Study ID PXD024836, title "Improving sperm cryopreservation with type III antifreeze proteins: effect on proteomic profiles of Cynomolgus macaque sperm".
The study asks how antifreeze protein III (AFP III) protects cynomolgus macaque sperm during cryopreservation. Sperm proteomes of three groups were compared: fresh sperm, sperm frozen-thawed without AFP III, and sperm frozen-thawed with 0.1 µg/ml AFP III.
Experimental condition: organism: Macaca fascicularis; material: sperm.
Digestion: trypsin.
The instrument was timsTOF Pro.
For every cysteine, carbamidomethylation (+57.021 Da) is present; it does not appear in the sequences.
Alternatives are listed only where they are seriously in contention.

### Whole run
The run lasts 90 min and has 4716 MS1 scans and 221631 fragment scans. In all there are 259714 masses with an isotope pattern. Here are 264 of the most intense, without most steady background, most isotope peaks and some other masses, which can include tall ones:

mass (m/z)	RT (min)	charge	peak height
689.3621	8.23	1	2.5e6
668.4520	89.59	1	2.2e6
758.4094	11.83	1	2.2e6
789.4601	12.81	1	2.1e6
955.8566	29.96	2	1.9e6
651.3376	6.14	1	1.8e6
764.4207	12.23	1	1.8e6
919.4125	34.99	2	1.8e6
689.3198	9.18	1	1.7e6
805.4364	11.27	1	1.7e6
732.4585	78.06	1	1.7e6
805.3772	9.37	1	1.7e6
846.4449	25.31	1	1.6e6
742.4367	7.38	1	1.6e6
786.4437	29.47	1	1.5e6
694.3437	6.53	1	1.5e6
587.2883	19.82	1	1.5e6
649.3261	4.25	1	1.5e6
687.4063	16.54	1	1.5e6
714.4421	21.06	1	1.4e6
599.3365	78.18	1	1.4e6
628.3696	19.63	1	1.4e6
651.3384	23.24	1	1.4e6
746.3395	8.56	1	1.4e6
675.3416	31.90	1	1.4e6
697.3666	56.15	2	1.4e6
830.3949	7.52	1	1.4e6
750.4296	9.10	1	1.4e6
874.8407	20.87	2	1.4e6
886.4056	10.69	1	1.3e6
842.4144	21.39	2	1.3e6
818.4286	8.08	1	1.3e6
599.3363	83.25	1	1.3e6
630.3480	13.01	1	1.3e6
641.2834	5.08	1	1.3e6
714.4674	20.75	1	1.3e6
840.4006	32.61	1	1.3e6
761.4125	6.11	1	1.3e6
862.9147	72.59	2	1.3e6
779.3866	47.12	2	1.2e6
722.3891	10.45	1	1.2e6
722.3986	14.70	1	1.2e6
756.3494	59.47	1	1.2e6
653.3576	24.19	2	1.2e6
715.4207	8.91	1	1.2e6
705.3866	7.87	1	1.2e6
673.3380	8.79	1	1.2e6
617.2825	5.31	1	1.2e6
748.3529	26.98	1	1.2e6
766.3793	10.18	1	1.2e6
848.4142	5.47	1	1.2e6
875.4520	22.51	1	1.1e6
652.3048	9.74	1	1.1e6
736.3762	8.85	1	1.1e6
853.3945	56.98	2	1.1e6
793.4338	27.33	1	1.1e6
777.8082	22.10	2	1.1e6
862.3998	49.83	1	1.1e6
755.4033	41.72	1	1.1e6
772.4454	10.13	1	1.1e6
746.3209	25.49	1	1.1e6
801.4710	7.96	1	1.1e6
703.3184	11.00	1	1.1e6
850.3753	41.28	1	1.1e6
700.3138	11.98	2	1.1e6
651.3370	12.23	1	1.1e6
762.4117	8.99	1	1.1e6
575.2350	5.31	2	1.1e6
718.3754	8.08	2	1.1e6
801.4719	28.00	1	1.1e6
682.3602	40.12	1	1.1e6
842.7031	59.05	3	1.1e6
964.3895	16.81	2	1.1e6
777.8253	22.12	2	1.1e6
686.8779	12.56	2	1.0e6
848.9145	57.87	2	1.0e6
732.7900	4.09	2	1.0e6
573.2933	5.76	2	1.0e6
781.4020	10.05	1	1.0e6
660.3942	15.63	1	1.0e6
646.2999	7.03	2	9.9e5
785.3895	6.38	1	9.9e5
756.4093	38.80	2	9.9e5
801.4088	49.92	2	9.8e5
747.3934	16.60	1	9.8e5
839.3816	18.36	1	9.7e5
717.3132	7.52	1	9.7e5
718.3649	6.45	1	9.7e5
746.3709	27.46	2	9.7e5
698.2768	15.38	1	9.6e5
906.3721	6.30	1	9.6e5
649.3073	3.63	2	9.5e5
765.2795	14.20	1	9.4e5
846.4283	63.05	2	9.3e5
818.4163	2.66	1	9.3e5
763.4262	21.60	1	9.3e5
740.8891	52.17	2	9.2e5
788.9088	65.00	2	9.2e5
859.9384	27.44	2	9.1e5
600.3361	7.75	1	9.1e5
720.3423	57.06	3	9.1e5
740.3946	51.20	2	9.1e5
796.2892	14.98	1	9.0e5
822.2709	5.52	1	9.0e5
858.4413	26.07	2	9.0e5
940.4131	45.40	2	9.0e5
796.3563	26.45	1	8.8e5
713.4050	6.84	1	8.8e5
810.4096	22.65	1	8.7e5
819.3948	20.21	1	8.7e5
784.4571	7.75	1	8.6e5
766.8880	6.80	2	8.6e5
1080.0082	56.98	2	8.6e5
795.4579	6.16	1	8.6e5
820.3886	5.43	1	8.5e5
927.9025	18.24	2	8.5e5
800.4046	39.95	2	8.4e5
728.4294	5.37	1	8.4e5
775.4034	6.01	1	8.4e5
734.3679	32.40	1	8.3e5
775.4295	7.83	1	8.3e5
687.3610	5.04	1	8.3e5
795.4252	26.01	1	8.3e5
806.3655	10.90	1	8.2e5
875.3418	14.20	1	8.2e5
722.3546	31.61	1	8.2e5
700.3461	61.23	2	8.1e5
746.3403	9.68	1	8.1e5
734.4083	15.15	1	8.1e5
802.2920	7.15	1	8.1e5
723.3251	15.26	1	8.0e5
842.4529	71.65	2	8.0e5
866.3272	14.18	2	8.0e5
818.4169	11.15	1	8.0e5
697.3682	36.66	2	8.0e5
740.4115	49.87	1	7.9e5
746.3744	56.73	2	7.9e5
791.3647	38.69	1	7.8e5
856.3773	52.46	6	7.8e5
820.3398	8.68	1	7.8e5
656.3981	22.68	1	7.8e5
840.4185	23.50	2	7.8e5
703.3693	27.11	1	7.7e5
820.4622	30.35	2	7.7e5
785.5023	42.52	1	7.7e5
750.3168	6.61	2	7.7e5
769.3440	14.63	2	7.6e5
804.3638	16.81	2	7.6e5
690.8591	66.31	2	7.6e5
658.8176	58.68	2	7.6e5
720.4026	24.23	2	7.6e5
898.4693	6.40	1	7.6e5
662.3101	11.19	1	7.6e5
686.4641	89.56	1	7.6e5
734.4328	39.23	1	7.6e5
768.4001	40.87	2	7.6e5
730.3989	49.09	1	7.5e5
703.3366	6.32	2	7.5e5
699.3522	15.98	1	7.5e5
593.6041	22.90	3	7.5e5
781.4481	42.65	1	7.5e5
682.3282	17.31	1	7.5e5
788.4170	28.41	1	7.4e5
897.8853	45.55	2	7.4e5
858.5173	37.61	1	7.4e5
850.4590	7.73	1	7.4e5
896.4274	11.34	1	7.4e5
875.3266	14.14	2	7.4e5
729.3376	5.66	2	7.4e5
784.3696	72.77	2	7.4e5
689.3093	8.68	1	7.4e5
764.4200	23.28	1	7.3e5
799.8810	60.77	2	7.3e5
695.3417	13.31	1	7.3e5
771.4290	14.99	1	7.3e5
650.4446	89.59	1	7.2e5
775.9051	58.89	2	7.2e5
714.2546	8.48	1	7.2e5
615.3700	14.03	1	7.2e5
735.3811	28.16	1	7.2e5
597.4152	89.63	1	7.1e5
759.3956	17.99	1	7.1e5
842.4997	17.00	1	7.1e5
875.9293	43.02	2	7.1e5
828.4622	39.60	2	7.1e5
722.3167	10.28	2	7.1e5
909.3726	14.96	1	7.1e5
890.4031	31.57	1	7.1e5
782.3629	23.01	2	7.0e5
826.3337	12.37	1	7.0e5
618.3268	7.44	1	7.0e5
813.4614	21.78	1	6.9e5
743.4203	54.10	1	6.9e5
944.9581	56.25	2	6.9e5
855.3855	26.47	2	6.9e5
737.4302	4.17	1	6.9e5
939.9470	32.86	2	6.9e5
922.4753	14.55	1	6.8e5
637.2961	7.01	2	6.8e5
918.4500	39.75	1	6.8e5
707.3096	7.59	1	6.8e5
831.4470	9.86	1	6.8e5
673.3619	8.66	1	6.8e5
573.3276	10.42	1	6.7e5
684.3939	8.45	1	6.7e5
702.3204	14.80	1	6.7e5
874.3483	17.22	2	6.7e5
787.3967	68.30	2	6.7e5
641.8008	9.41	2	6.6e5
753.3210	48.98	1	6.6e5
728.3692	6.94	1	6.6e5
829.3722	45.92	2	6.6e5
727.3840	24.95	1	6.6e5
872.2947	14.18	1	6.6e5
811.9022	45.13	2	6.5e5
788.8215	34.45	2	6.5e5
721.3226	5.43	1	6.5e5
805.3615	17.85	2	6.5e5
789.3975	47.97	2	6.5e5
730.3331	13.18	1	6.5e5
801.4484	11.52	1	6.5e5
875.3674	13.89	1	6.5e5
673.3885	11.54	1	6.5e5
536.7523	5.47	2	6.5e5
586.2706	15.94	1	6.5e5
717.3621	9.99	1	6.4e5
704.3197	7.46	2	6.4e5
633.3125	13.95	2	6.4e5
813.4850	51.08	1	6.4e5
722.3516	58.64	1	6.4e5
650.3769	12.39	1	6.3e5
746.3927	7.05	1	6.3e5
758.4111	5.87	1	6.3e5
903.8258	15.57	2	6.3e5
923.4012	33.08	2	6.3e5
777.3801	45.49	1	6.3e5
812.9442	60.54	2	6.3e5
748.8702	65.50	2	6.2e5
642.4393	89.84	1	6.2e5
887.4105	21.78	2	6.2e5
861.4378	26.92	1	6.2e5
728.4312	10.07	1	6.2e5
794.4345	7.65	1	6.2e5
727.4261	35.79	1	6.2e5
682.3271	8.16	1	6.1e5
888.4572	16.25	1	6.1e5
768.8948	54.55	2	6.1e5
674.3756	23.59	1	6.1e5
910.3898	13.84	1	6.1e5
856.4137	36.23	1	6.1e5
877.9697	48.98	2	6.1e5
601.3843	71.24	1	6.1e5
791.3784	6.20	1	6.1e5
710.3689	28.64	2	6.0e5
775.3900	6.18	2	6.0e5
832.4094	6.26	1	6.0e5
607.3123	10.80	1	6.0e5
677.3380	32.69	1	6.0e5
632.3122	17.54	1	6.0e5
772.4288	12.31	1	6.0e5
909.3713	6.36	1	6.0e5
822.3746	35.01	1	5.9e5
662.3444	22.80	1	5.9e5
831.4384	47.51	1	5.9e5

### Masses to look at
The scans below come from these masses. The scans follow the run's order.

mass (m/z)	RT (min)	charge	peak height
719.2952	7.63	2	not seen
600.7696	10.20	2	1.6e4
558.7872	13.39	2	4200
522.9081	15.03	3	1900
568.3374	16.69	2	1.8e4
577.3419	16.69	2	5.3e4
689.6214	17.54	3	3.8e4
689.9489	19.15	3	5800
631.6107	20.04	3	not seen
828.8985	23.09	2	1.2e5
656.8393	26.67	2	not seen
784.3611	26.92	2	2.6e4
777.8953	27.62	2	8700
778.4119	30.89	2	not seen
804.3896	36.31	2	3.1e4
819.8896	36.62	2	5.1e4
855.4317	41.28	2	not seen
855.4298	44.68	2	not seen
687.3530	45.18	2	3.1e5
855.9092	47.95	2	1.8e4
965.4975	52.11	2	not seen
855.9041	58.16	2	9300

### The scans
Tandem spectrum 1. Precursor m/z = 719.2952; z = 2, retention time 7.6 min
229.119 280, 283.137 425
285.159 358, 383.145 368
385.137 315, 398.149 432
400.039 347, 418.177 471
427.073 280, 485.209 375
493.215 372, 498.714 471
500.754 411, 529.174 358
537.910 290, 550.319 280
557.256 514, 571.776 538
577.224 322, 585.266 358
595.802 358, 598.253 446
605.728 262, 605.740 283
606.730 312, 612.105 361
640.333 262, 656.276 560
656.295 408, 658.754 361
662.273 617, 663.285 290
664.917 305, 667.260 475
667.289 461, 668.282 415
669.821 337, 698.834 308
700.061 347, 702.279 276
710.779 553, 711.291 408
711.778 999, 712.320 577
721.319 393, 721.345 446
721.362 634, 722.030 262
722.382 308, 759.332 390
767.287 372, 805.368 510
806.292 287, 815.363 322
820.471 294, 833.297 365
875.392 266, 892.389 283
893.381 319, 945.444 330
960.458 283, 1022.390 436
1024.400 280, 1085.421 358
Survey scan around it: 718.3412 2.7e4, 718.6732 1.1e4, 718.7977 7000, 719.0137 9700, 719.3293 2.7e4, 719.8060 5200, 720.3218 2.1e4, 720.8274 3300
Sequence: NLGMNHDYGTCR [firm]
Peak labels: 493.215 y4, 656.276 y5, 1022.390 y8, 577.224 y9^2, 605.740 y10^2, 662.273 y11^2, 285.159 b3, 667.289 b6, 418.177 y3-H2O, 383.145 b7-NH3^2, 1085.421 b10-H2O, 710.779 prec-NH3^2

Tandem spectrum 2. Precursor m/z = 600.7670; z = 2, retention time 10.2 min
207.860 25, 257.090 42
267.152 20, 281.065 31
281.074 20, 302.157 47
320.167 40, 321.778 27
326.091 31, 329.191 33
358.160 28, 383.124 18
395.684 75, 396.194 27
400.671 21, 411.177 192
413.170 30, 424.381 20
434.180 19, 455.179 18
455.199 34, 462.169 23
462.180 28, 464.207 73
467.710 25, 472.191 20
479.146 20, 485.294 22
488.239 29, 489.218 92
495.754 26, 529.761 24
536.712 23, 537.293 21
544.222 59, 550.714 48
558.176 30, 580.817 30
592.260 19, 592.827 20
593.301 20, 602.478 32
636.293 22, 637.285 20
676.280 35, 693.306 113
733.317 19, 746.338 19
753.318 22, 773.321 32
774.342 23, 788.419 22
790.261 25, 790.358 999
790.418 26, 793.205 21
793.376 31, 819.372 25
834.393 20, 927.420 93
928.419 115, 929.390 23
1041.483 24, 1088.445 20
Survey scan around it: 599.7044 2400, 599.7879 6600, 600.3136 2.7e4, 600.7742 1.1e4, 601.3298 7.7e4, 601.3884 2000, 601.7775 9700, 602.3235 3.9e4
Sequence: ICHPGFCPGR [firm]
Peak labels: 329.191 y3, 489.218 y4, 636.293 y5, 693.306 y6, 790.358 y7, 395.684 y7^2, 927.420 y8, 464.207 y8^2, 544.222 y9^2, 411.177 b3, 472.191 y4-NH3, 676.280 y6-NH3, 592.260 prec-NH3^2

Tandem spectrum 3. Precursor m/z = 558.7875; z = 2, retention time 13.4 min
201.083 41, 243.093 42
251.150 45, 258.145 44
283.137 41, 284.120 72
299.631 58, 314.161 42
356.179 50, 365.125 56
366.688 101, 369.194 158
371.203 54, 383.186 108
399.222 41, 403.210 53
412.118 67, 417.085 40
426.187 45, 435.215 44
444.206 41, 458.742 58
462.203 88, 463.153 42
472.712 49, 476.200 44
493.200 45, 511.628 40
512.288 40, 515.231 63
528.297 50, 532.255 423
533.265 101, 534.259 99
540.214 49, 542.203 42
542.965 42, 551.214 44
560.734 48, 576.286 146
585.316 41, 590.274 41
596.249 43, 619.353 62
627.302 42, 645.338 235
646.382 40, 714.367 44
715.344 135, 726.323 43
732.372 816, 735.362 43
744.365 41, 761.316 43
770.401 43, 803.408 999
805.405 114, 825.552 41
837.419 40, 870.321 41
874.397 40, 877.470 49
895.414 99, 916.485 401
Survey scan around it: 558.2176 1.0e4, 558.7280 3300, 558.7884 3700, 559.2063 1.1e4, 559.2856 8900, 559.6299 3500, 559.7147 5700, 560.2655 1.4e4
Sequence: AELASLYHGR [firm]
Peak labels: 369.194 y3, 532.255 y4, 645.338 y5, 732.372 y6, 366.688 y6^2, 803.408 y7, 916.485 y8, 458.742 y8^2, 201.083 b2, 585.316 b6, 515.231 y4-NH3, 715.344 y6-NH3, 435.215 int(ASLY)

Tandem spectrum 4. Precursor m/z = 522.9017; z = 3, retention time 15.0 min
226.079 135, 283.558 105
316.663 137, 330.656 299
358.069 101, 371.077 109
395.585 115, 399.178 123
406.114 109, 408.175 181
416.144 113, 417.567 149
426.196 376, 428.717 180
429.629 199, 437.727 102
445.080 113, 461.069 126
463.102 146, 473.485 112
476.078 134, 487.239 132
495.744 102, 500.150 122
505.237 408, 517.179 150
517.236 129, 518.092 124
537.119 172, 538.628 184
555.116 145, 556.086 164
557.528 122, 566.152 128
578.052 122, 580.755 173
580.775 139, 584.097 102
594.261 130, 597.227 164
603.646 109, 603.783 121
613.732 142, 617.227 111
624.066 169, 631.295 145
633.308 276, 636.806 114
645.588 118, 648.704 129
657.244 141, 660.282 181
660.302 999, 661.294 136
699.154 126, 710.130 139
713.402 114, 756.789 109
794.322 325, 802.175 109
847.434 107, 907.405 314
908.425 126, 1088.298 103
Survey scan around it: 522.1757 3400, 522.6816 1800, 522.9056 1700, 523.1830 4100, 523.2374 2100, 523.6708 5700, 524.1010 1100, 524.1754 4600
Sequence: no confident match

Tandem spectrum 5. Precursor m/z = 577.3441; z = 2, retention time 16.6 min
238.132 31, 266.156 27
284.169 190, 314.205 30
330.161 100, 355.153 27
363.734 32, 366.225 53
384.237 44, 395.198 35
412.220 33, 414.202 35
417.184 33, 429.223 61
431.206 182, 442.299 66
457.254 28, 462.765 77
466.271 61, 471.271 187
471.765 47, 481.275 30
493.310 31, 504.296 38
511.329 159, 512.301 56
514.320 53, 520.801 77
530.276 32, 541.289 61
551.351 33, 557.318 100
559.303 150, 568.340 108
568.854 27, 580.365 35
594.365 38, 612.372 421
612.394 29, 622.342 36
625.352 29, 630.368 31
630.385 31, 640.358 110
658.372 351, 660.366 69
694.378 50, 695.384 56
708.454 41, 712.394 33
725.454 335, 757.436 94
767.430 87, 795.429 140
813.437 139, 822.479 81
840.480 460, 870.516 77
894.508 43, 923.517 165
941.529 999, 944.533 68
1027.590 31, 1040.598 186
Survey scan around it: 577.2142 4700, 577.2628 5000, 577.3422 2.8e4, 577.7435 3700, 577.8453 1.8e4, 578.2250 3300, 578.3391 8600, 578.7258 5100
Sequence: LVTDLTKVHK [firm]
Peak labels: 284.169 y2, 511.329 y4, 612.372 y5, 725.454 y6, 840.480 y7, 941.529 y8, 471.271 y8^2, 1040.598 y9, 520.801 y9^2, 314.205 b3, 429.223 b4, 870.516 b8, 504.296 b9^2, 266.156 y2-H2O, 594.365 y5-H2O, 822.479 y7-H2O, 923.517 y8-H2O, 462.765 y8-NH3^2, 625.352 b6-H2O, 568.340 prec-H2O^2, 330.161 int(TDL), 431.206 int(TDLT), 442.299 int(LTKV), 466.271 int(TKVH)

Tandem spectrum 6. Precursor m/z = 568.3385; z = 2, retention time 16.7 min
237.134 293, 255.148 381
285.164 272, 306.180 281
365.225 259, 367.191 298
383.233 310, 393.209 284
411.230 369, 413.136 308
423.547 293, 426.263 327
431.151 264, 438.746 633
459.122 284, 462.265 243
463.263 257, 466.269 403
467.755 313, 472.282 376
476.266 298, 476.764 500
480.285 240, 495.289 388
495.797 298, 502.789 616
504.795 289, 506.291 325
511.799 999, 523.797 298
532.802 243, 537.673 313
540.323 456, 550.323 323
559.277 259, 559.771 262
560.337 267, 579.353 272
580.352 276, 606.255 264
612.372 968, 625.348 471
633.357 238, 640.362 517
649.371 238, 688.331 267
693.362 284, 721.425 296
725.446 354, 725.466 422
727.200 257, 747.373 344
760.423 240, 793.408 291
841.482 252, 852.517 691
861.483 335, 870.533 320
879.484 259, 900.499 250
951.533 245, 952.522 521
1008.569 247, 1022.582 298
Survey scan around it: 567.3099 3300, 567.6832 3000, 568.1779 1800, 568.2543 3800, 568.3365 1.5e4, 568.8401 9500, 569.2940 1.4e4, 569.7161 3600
Sequence: LVTD(-h2o)LTKVHK [tentative]; LVT(-h2o)DLTKVHK [tentative]
The fragments leave the site open.
Peak labels (best match): 383.233 y3, 612.372 y5, 725.466 y6, 462.265 y8^2, 1022.582 y9, 511.799 y9^2, 411.230 b4, 625.348 b6, 852.517 b8, 495.289 b9^2, 365.225 y3-H2O, 502.789 y9-H2O^2, 393.209 b4-H2O, 506.291 b5-H2O

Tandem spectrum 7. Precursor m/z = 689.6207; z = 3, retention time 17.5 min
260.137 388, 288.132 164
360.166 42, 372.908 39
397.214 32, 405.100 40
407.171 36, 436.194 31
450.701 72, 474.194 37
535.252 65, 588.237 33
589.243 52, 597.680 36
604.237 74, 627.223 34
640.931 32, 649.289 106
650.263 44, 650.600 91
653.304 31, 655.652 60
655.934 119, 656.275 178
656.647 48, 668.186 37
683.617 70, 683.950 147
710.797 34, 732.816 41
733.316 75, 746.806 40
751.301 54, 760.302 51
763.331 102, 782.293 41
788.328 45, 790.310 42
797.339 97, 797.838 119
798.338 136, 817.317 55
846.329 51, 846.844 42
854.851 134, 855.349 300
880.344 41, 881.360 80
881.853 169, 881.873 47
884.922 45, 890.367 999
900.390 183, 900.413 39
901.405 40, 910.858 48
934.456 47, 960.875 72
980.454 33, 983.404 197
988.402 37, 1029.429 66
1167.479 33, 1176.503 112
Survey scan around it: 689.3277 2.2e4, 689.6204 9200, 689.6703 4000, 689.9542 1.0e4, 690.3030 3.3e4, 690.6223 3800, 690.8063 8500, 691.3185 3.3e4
Sequence: TWADECKFEHNNCLDK [firm]
Peak labels: 535.252 y4, 649.289 y5, 763.331 y6, 900.390 y7, 450.701 y7^2, 1029.429 y8, 1176.503 y9, 732.816 y11^2, 797.339 y12^2, 854.851 y13^2, 890.367 y14^2, 983.404 y15^2, 288.132 b2, 474.194 b4, 1167.479 b9, 960.875 b15^2, 788.328 y12-H2O^2, 846.329 y13-NH3^2, 881.360 y14-H2O^2, 881.853 y14-NH3^2, 260.137 a2, 683.617 prec-H2O^3, 683.950 prec-NH3^3, 797.838 y12^2 M+1, 798.338 y12^2 M+2

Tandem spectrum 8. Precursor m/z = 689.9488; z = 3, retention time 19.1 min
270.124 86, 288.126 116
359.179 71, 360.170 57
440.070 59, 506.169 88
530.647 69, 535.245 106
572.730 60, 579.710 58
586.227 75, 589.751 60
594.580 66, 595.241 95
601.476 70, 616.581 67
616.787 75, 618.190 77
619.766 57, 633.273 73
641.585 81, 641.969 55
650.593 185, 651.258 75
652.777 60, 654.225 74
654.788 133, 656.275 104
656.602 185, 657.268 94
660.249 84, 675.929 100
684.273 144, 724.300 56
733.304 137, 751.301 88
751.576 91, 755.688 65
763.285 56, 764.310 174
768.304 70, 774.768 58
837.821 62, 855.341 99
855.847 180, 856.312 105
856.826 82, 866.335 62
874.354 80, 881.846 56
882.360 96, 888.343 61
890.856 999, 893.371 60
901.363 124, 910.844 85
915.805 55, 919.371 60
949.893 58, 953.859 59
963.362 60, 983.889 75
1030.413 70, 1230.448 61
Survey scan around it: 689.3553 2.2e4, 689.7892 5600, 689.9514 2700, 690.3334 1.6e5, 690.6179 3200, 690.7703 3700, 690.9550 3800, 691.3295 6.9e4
Compared with scan 7, the neutral mass is about 0.98 Da heavier. The peaks in common include scan 7's b2 and y4. Moved by the same mass, divided by the ion's charge: that scan's y6 to 764.310, y7 to 901.363, y8 to 1030.413, y11^2 to 733.304, y13^2 to 855.341.
Sequence: TWADECKFEHNN(deam)CLDK [tentative]; TWADECKFEHN(deam)NCLDK [tentative]
The fragments leave the site open.
Peak labels (best match): 535.245 y4, 764.310 y6, 901.363 y7, 1030.413 y8, 733.304 y11^2, 855.341 y13^2, 890.856 y14^2, 983.889 y15^2, 288.126 b2, 763.285 b6, 652.777 b10^2, 724.300 y11-H2O^2, 881.846 y14-H2O^2, 882.360 y14-NH3^2, 270.124 b2-H2O, 874.354 b7-NH3, 684.273 prec-NH3^3, 855.847 y13^2 M+1

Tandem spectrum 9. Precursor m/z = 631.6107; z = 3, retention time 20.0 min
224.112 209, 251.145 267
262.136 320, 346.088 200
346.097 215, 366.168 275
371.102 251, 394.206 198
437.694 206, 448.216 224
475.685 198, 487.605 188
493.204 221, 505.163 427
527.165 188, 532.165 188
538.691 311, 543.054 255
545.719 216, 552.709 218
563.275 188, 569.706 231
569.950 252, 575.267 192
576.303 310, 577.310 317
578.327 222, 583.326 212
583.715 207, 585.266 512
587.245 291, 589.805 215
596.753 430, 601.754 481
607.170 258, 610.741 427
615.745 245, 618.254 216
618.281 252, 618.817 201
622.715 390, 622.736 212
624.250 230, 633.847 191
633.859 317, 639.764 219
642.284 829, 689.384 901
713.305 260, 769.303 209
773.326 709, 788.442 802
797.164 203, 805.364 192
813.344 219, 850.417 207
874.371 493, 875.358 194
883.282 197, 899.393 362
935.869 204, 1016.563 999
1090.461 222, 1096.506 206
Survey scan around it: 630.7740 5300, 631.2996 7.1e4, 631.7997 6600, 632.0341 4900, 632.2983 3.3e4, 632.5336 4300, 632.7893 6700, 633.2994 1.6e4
Sequence: PAVAEFSTSETMGHSADR [firm]
Peak labels: 448.216 y4, 585.266 y5, 642.284 y6, 773.326 y7, 874.371 y8, 437.694 y8^2, 1090.461 y10, 545.719 y10^2, 639.764 y12^2, 713.305 y13^2, 813.344 y15^2, 493.204 y9-H2O^2, 587.245 y11-H2O^2, 769.303 y14-NH3^2

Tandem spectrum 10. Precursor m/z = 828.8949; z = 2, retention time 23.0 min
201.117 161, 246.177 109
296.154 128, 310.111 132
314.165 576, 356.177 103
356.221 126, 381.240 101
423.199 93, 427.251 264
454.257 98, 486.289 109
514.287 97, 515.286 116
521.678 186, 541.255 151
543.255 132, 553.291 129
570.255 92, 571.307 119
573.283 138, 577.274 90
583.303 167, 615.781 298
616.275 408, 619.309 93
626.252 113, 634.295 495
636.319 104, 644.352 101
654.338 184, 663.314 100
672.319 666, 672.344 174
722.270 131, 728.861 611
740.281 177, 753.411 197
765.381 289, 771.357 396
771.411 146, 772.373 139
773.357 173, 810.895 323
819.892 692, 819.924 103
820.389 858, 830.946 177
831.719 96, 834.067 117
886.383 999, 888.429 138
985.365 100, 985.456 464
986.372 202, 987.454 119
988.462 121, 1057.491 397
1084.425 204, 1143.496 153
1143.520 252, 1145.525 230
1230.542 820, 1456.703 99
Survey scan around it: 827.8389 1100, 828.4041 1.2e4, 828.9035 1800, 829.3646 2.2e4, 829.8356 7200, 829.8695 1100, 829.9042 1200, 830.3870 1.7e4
Sequence: EALLSSAVDHGSDEVK [firm]
Peak labels: 246.177 y2, 577.274 y5, 634.295 y6, 771.357 y7, 886.383 y8, 985.456 y9, 1143.520 y11, 1230.542 y12, 615.781 y12^2, 672.319 y13^2, 1456.703 y14, 728.861 y14^2, 314.165 b3, 427.251 b4, 514.287 b5, 672.344 b7, 771.411 b8, 616.275 y6-H2O, 663.314 y13-H2O^2, 296.154 b3-H2O, 583.303 b6-H2O, 654.338 b7-H2O, 753.411 b8-H2O, 486.289 a5, 644.352 a7, 819.892 prec-H2O^2, 820.389 prec-NH3^2, 310.111 int(DHG)

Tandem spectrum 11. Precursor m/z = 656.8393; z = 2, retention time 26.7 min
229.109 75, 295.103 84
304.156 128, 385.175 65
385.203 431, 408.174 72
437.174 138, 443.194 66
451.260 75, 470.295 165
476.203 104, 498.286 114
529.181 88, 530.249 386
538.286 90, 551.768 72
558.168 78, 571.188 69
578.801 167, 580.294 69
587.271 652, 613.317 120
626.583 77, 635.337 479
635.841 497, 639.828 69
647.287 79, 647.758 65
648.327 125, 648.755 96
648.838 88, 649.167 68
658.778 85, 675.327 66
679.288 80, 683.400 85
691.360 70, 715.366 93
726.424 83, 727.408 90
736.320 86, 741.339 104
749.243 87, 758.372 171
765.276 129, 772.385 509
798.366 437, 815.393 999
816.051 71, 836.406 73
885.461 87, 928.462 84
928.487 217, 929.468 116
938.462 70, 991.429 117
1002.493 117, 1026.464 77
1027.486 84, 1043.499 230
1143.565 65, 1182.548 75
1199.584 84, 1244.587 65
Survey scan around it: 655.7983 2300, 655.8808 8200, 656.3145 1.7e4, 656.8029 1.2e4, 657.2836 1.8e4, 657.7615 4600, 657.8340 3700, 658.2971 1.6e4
Sequence: LGVDIGK(carb)GPEER [good]
Peak labels: 304.156 y2, 530.249 y4, 587.271 y5, 758.372 y6, 815.393 y7, 928.487 y8, 1043.499 y9, 1199.584 y11, 385.203 b4, 498.286 b5, 741.339 y6-NH3, 798.366 y7-NH3, 1026.464 y9-NH3, 1182.548 y11-NH3, 470.295 a5, 648.327 prec-NH3^2

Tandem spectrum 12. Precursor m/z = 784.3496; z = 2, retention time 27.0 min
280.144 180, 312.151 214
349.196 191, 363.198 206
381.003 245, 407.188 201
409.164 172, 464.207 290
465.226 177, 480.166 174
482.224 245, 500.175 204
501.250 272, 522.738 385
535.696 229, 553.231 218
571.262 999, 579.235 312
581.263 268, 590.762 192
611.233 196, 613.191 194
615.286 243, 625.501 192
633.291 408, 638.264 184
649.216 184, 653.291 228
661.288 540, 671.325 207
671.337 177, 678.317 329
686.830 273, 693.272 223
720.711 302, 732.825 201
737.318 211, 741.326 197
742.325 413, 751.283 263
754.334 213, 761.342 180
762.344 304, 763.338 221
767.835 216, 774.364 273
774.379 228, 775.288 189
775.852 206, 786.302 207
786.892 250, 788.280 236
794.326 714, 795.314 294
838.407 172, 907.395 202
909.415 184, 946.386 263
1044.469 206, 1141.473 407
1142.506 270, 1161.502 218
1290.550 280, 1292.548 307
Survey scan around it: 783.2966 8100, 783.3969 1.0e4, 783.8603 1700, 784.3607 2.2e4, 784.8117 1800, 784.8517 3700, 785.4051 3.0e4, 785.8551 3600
Sequence: (pyro)-QDISPHITNDGEMK [firm]
Peak labels: 407.188 y3, 464.207 y4, 579.235 y5, 693.272 y6, 794.326 y7, 907.395 y8, 1044.469 y9, 522.738 y9^2, 571.262 y10^2, 671.325 y12^2, 661.288 b6, 774.379 b7, 1161.502 b11, 581.263 b11^2, 1290.550 b12, 409.164 b4-H2O, 312.151 a3, 633.291 a6, 775.852 prec-NH3^2, 678.317 int(PHITND)

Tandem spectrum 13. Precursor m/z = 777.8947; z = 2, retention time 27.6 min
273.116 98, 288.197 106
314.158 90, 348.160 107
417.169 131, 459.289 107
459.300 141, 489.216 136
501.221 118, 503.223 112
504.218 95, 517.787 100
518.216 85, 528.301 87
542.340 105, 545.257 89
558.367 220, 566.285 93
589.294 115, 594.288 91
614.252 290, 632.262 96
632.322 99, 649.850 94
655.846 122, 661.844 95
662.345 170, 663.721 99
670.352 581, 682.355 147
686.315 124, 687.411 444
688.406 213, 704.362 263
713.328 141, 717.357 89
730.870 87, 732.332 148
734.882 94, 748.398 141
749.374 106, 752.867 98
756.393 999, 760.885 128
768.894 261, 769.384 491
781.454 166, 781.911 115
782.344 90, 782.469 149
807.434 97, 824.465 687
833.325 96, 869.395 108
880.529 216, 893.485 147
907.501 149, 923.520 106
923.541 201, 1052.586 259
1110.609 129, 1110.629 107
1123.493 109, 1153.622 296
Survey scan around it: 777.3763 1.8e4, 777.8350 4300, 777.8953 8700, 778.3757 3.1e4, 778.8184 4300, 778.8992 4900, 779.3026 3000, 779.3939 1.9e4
Sequence: NTWTEVHEVK(carb)LR [good]
Peak labels: 288.197 y2, 459.300 y3, 558.367 y4, 687.411 y5, 824.465 y6, 923.541 y7, 1052.586 y8, 1153.622 y9, 670.352 y10^2, 503.223 b4, 632.262 b5, 807.434 y6-NH3, 517.787 y8-H2O^2, 661.844 y10-NH3^2, 614.252 b5-H2O, 713.328 b6-H2O, 768.894 prec-H2O^2, 769.384 prec-NH3^2

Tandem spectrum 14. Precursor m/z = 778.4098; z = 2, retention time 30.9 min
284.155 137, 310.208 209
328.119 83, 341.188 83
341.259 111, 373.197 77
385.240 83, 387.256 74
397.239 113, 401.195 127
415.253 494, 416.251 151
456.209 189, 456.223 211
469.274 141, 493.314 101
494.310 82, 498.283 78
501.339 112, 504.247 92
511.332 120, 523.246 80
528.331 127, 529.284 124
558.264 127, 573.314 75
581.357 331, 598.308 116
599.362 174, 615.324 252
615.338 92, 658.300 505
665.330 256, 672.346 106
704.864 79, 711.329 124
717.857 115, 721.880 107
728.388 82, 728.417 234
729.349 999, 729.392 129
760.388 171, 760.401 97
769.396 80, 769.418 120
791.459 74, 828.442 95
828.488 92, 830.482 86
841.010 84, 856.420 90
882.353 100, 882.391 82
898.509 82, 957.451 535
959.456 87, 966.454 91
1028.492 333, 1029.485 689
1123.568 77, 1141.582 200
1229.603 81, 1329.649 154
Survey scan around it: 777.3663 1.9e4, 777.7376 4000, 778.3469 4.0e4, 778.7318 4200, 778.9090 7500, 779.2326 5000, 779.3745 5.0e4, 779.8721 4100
Sequence: ILTSLAEVATTN(deam)GHK [good]
Peak labels: 341.188 y3, 456.223 y4, 658.300 y6, 729.349 y7, 957.451 y9, 1028.492 y10, 1141.582 y11, 1329.649 y13, 665.330 y13^2, 721.880 y14^2, 415.253 b4, 528.331 b5, 599.362 b6, 728.417 b7, 898.509 b9, 711.329 y7-H2O, 1123.568 y11-H2O, 310.208 b3-H2O, 397.239 b4-H2O, 581.357 b6-H2O, 387.256 a4, 769.418 prec-H2O^2

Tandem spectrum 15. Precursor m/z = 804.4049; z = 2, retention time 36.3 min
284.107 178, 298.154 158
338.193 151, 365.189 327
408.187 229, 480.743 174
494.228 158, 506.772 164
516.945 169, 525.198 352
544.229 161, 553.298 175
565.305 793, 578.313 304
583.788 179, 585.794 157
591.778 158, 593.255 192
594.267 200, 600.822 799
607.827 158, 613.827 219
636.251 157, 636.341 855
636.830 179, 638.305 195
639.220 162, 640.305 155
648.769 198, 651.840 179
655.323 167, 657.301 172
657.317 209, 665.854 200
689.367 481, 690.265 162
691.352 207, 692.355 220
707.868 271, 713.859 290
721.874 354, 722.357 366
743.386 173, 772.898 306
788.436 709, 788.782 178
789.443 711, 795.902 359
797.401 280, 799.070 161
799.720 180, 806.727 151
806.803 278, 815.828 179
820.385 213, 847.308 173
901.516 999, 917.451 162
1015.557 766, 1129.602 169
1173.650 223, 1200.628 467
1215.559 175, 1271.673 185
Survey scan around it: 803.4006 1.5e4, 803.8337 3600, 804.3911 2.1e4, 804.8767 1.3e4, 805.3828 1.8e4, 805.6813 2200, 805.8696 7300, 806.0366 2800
Sequence: VAGHPNIVINNAAGNF [firm]
Peak labels: 408.187 y4, 593.255 y6, 820.385 y8, 365.189 b4, 689.367 b7, 788.436 b8, 901.516 b9, 1015.557 b10, 1129.602 b11, 565.305 b11^2, 1200.628 b12, 600.822 b12^2, 1271.673 b13, 636.341 b13^2, 721.874 b15^2, 795.902 prec-NH3^2, 789.443 b8 M+1

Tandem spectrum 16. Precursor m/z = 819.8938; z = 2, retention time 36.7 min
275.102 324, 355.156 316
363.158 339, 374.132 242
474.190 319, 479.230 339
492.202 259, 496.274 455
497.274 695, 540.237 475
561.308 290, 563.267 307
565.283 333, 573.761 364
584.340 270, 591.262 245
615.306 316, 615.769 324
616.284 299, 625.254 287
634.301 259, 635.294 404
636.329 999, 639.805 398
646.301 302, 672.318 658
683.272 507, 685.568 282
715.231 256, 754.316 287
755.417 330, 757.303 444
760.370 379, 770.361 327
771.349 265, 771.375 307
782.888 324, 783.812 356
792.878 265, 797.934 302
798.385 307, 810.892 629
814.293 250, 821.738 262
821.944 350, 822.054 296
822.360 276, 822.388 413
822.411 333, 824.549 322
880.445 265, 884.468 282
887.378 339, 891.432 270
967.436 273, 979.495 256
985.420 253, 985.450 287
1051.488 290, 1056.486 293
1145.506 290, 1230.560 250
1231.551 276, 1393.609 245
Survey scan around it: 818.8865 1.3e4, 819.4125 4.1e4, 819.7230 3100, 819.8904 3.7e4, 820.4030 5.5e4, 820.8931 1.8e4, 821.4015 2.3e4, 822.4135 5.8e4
Relative to scan 10, this peptide measures about 18.00 Da lighter. The peaks in common include that scan's y6, y7, y9, y12, y12^2 and y13^2. Shifted by that mass: scan 10's b5 to 496.274.
Sequence: (pyro)-EALLSSAVDHGSDEVK [fair]
Peak labels: 634.301 y6, 771.349 y7, 985.450 y9, 1056.486 y10, 1230.560 y12, 615.769 y12^2, 672.318 y13^2, 496.274 b5, 1393.609 b14, 616.284 y6-H2O, 967.436 y9-H2O, 563.267 y11-H2O^2, 636.329 b7-H2O, 810.892 prec-H2O^2

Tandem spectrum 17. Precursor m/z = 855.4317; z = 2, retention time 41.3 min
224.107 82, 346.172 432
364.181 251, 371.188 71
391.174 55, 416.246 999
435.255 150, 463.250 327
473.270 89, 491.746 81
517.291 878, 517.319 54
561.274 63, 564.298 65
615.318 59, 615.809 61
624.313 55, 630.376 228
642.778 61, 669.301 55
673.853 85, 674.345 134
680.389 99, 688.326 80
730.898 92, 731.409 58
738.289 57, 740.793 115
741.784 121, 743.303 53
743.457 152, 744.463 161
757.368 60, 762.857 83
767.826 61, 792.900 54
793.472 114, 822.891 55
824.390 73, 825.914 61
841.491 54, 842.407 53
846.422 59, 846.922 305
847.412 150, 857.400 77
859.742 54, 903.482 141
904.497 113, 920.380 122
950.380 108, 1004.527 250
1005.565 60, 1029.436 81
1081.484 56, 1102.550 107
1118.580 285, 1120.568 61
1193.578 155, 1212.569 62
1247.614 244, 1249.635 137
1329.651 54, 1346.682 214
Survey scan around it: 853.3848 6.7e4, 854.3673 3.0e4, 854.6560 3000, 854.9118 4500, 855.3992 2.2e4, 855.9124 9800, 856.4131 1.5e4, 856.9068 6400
Sequence: YSIVENTCIITPTAK [firm]
Peak labels: 416.246 y4, 517.291 y5, 630.376 y6, 743.457 y7, 903.482 y8, 1004.527 y9, 1118.580 y10, 1247.614 y11, 624.313 y11^2, 1346.682 y12, 673.853 y12^2, 364.181 b3, 463.250 b4, 1193.578 b10, 615.809 y11-NH3^2, 1329.651 y12-NH3, 346.172 b3-H2O, 688.326 b6-H2O, 950.380 b8-NH3, 435.255 a4, 846.422 prec-H2O^2, 846.922 prec-NH3^2, 371.188 int(TPTA)

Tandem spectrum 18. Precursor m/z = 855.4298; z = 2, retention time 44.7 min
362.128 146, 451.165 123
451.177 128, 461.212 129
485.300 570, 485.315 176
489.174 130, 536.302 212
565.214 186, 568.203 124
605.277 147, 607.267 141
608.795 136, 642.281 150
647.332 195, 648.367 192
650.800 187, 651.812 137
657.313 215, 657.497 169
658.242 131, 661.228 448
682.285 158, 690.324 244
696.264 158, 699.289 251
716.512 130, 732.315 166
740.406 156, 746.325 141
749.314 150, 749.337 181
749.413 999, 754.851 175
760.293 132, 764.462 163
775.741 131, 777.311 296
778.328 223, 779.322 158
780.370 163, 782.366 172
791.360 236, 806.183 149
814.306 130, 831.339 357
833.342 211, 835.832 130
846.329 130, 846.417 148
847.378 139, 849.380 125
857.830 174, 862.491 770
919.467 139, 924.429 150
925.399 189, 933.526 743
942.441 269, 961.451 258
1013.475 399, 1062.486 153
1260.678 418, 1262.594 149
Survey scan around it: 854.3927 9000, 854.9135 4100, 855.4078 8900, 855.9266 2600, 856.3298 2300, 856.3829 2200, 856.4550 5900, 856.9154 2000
Sequence: CAAFNNVAITYPIQK [good]
Peak labels: 485.315 y4, 648.367 y5, 749.413 y6, 862.491 y7, 933.526 y8, 1260.678 y11, 777.311 b7, 961.451 b9, 1062.486 b10, 661.228 b6-NH3, 760.293 b7-NH3, 831.339 b8-NH3, 749.337 a7, 846.417 prec-H2O^2

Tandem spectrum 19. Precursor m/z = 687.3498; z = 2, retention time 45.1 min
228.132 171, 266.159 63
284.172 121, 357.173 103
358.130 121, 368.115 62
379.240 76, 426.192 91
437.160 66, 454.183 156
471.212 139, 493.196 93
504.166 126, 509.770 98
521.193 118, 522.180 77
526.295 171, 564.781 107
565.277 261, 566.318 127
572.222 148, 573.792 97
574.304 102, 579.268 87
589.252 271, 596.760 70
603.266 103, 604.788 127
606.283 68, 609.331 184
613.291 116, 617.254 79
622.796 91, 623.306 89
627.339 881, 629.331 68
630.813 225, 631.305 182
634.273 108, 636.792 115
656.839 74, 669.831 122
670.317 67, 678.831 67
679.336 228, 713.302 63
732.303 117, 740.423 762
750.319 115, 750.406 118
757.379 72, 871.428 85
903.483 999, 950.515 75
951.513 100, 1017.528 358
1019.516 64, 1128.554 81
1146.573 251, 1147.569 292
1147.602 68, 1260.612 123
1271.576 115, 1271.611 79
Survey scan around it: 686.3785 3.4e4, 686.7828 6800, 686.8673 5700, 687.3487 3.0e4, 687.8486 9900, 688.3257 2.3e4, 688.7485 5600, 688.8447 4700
Sequence: LNENYLTELHK [firm]
Peak labels: 284.172 y2, 526.295 y4, 627.339 y5, 740.423 y6, 903.483 y7, 1017.528 y8, 1146.573 y9, 573.792 y9^2, 1260.612 y10, 630.813 y10^2, 228.132 b2, 357.173 b3, 471.212 b4, 634.273 b5, 266.159 y2-H2O, 379.240 y3-H2O, 609.331 y5-H2O, 1128.554 y9-H2O, 564.781 y9-H2O^2, 565.277 y9-NH3^2, 454.183 b4-NH3, 617.254 b5-NH3, 606.283 a5, 678.831 prec-NH3^2, 358.130 int(NEN), 521.193 int(NENY), 1147.569 y9 M+1

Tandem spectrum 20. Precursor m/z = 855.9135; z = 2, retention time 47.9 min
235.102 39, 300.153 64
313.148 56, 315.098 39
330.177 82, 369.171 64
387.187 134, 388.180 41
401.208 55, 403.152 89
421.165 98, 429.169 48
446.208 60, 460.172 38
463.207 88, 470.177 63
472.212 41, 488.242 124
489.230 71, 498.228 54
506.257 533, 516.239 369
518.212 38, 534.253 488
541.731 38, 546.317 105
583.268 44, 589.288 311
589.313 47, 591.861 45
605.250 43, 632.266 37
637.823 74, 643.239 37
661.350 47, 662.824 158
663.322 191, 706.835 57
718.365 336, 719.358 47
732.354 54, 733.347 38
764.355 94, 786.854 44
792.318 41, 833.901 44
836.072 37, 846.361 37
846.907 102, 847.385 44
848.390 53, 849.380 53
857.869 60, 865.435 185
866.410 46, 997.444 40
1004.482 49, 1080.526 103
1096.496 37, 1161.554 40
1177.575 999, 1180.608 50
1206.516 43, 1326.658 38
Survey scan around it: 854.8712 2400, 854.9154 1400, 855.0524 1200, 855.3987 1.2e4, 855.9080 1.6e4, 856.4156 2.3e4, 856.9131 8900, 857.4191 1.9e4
Sequence: LADSFPTNFGDSAGALK [firm]
Peak labels: 546.317 y6, 661.350 y7, 718.365 y8, 865.435 y9, 1080.526 y11, 1177.575 y12, 589.288 y12^2, 662.824 y13^2, 300.153 b3, 387.187 b4, 534.253 b5, 732.354 b7, 369.171 b4-H2O, 516.239 b5-H2O, 506.257 a5, 846.907 prec-H2O^2, 847.385 prec-NH3^2, 313.148 int(PTN), 421.165 int(ADSF), 632.266 int(PTNFGD), 663.322 y13^2 M+1

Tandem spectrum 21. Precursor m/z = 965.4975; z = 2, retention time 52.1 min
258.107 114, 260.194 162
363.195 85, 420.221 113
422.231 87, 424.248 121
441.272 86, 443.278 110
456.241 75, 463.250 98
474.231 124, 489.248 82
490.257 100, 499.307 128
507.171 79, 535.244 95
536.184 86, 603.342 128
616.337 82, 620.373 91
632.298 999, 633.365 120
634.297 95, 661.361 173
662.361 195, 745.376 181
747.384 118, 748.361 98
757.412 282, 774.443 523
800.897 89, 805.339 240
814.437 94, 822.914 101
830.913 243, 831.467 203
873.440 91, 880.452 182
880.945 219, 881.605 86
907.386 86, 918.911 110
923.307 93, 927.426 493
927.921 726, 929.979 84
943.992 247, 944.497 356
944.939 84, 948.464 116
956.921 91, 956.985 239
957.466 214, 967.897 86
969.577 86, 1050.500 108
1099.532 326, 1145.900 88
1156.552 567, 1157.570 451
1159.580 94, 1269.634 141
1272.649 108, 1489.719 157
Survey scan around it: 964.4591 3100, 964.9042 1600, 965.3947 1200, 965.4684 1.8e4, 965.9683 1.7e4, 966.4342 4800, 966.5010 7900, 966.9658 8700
Sequence: unknown

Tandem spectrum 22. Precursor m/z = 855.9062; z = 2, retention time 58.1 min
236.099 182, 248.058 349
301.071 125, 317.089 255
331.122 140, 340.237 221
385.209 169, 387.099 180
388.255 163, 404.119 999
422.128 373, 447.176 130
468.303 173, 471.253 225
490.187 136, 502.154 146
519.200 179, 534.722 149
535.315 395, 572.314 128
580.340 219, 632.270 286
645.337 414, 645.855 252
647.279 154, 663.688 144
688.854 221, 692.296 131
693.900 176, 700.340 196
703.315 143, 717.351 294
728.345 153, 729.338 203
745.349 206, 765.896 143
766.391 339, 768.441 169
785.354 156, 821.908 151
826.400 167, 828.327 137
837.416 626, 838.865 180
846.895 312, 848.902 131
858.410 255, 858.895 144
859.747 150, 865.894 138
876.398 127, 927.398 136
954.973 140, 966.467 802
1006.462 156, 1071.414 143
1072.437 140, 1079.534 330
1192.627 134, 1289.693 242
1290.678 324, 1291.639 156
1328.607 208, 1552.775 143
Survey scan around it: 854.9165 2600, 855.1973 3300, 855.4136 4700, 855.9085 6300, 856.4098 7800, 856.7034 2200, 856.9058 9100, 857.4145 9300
Sequence: CSSSPLLEACAFLQK [firm]
Peak labels: 388.255 y3, 535.315 y4, 766.391 y6, 837.416 y7, 966.467 y8, 1079.534 y9, 1192.627 y10, 1289.693 y11, 645.337 y11^2, 688.854 y12^2, 422.128 b4, 632.270 b6, 745.349 b7, 317.089 b3-H2O, 404.119 b4-H2O, 927.398 b9-H2O, 717.351 a7, 846.895 prec-H2O^2

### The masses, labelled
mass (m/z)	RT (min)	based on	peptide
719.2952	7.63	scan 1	NLGMNHDYGTCR
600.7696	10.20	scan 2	ICHPGFCPGR
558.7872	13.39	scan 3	AELASLYHGR
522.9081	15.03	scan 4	not assigned
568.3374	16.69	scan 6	LVTD(-h2o)LTKVHK (site uncertain)
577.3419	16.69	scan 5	LVTDLTKVHK
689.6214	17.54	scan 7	TWADECKFEHNNCLDK
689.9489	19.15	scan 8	TWADECKFEHNN(deam)CLDK (site uncertain)
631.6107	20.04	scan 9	PAVAEFSTSETMGHSADR
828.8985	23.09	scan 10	EALLSSAVDHGSDEVK
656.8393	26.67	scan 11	LGVDIGK(carb)GPEER
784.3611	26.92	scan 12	(pyro)-QDISPHITNDGEMK
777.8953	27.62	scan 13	NTWTEVHEVK(carb)LR
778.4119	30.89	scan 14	ILTSLAEVATTN(deam)GHK
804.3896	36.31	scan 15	VAGHPNIVINNAAGNF
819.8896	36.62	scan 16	(pyro)-EALLSSAVDHGSDEVK (uncertain)
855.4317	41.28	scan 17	YSIVENTCIITPTAK
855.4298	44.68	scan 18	CAAFNNVAITYPIQK
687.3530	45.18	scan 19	LNENYLTELHK
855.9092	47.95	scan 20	LADSFPTNFGDSAGALK
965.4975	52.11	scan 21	not assigned
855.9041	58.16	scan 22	CSSSPLLEACAFLQK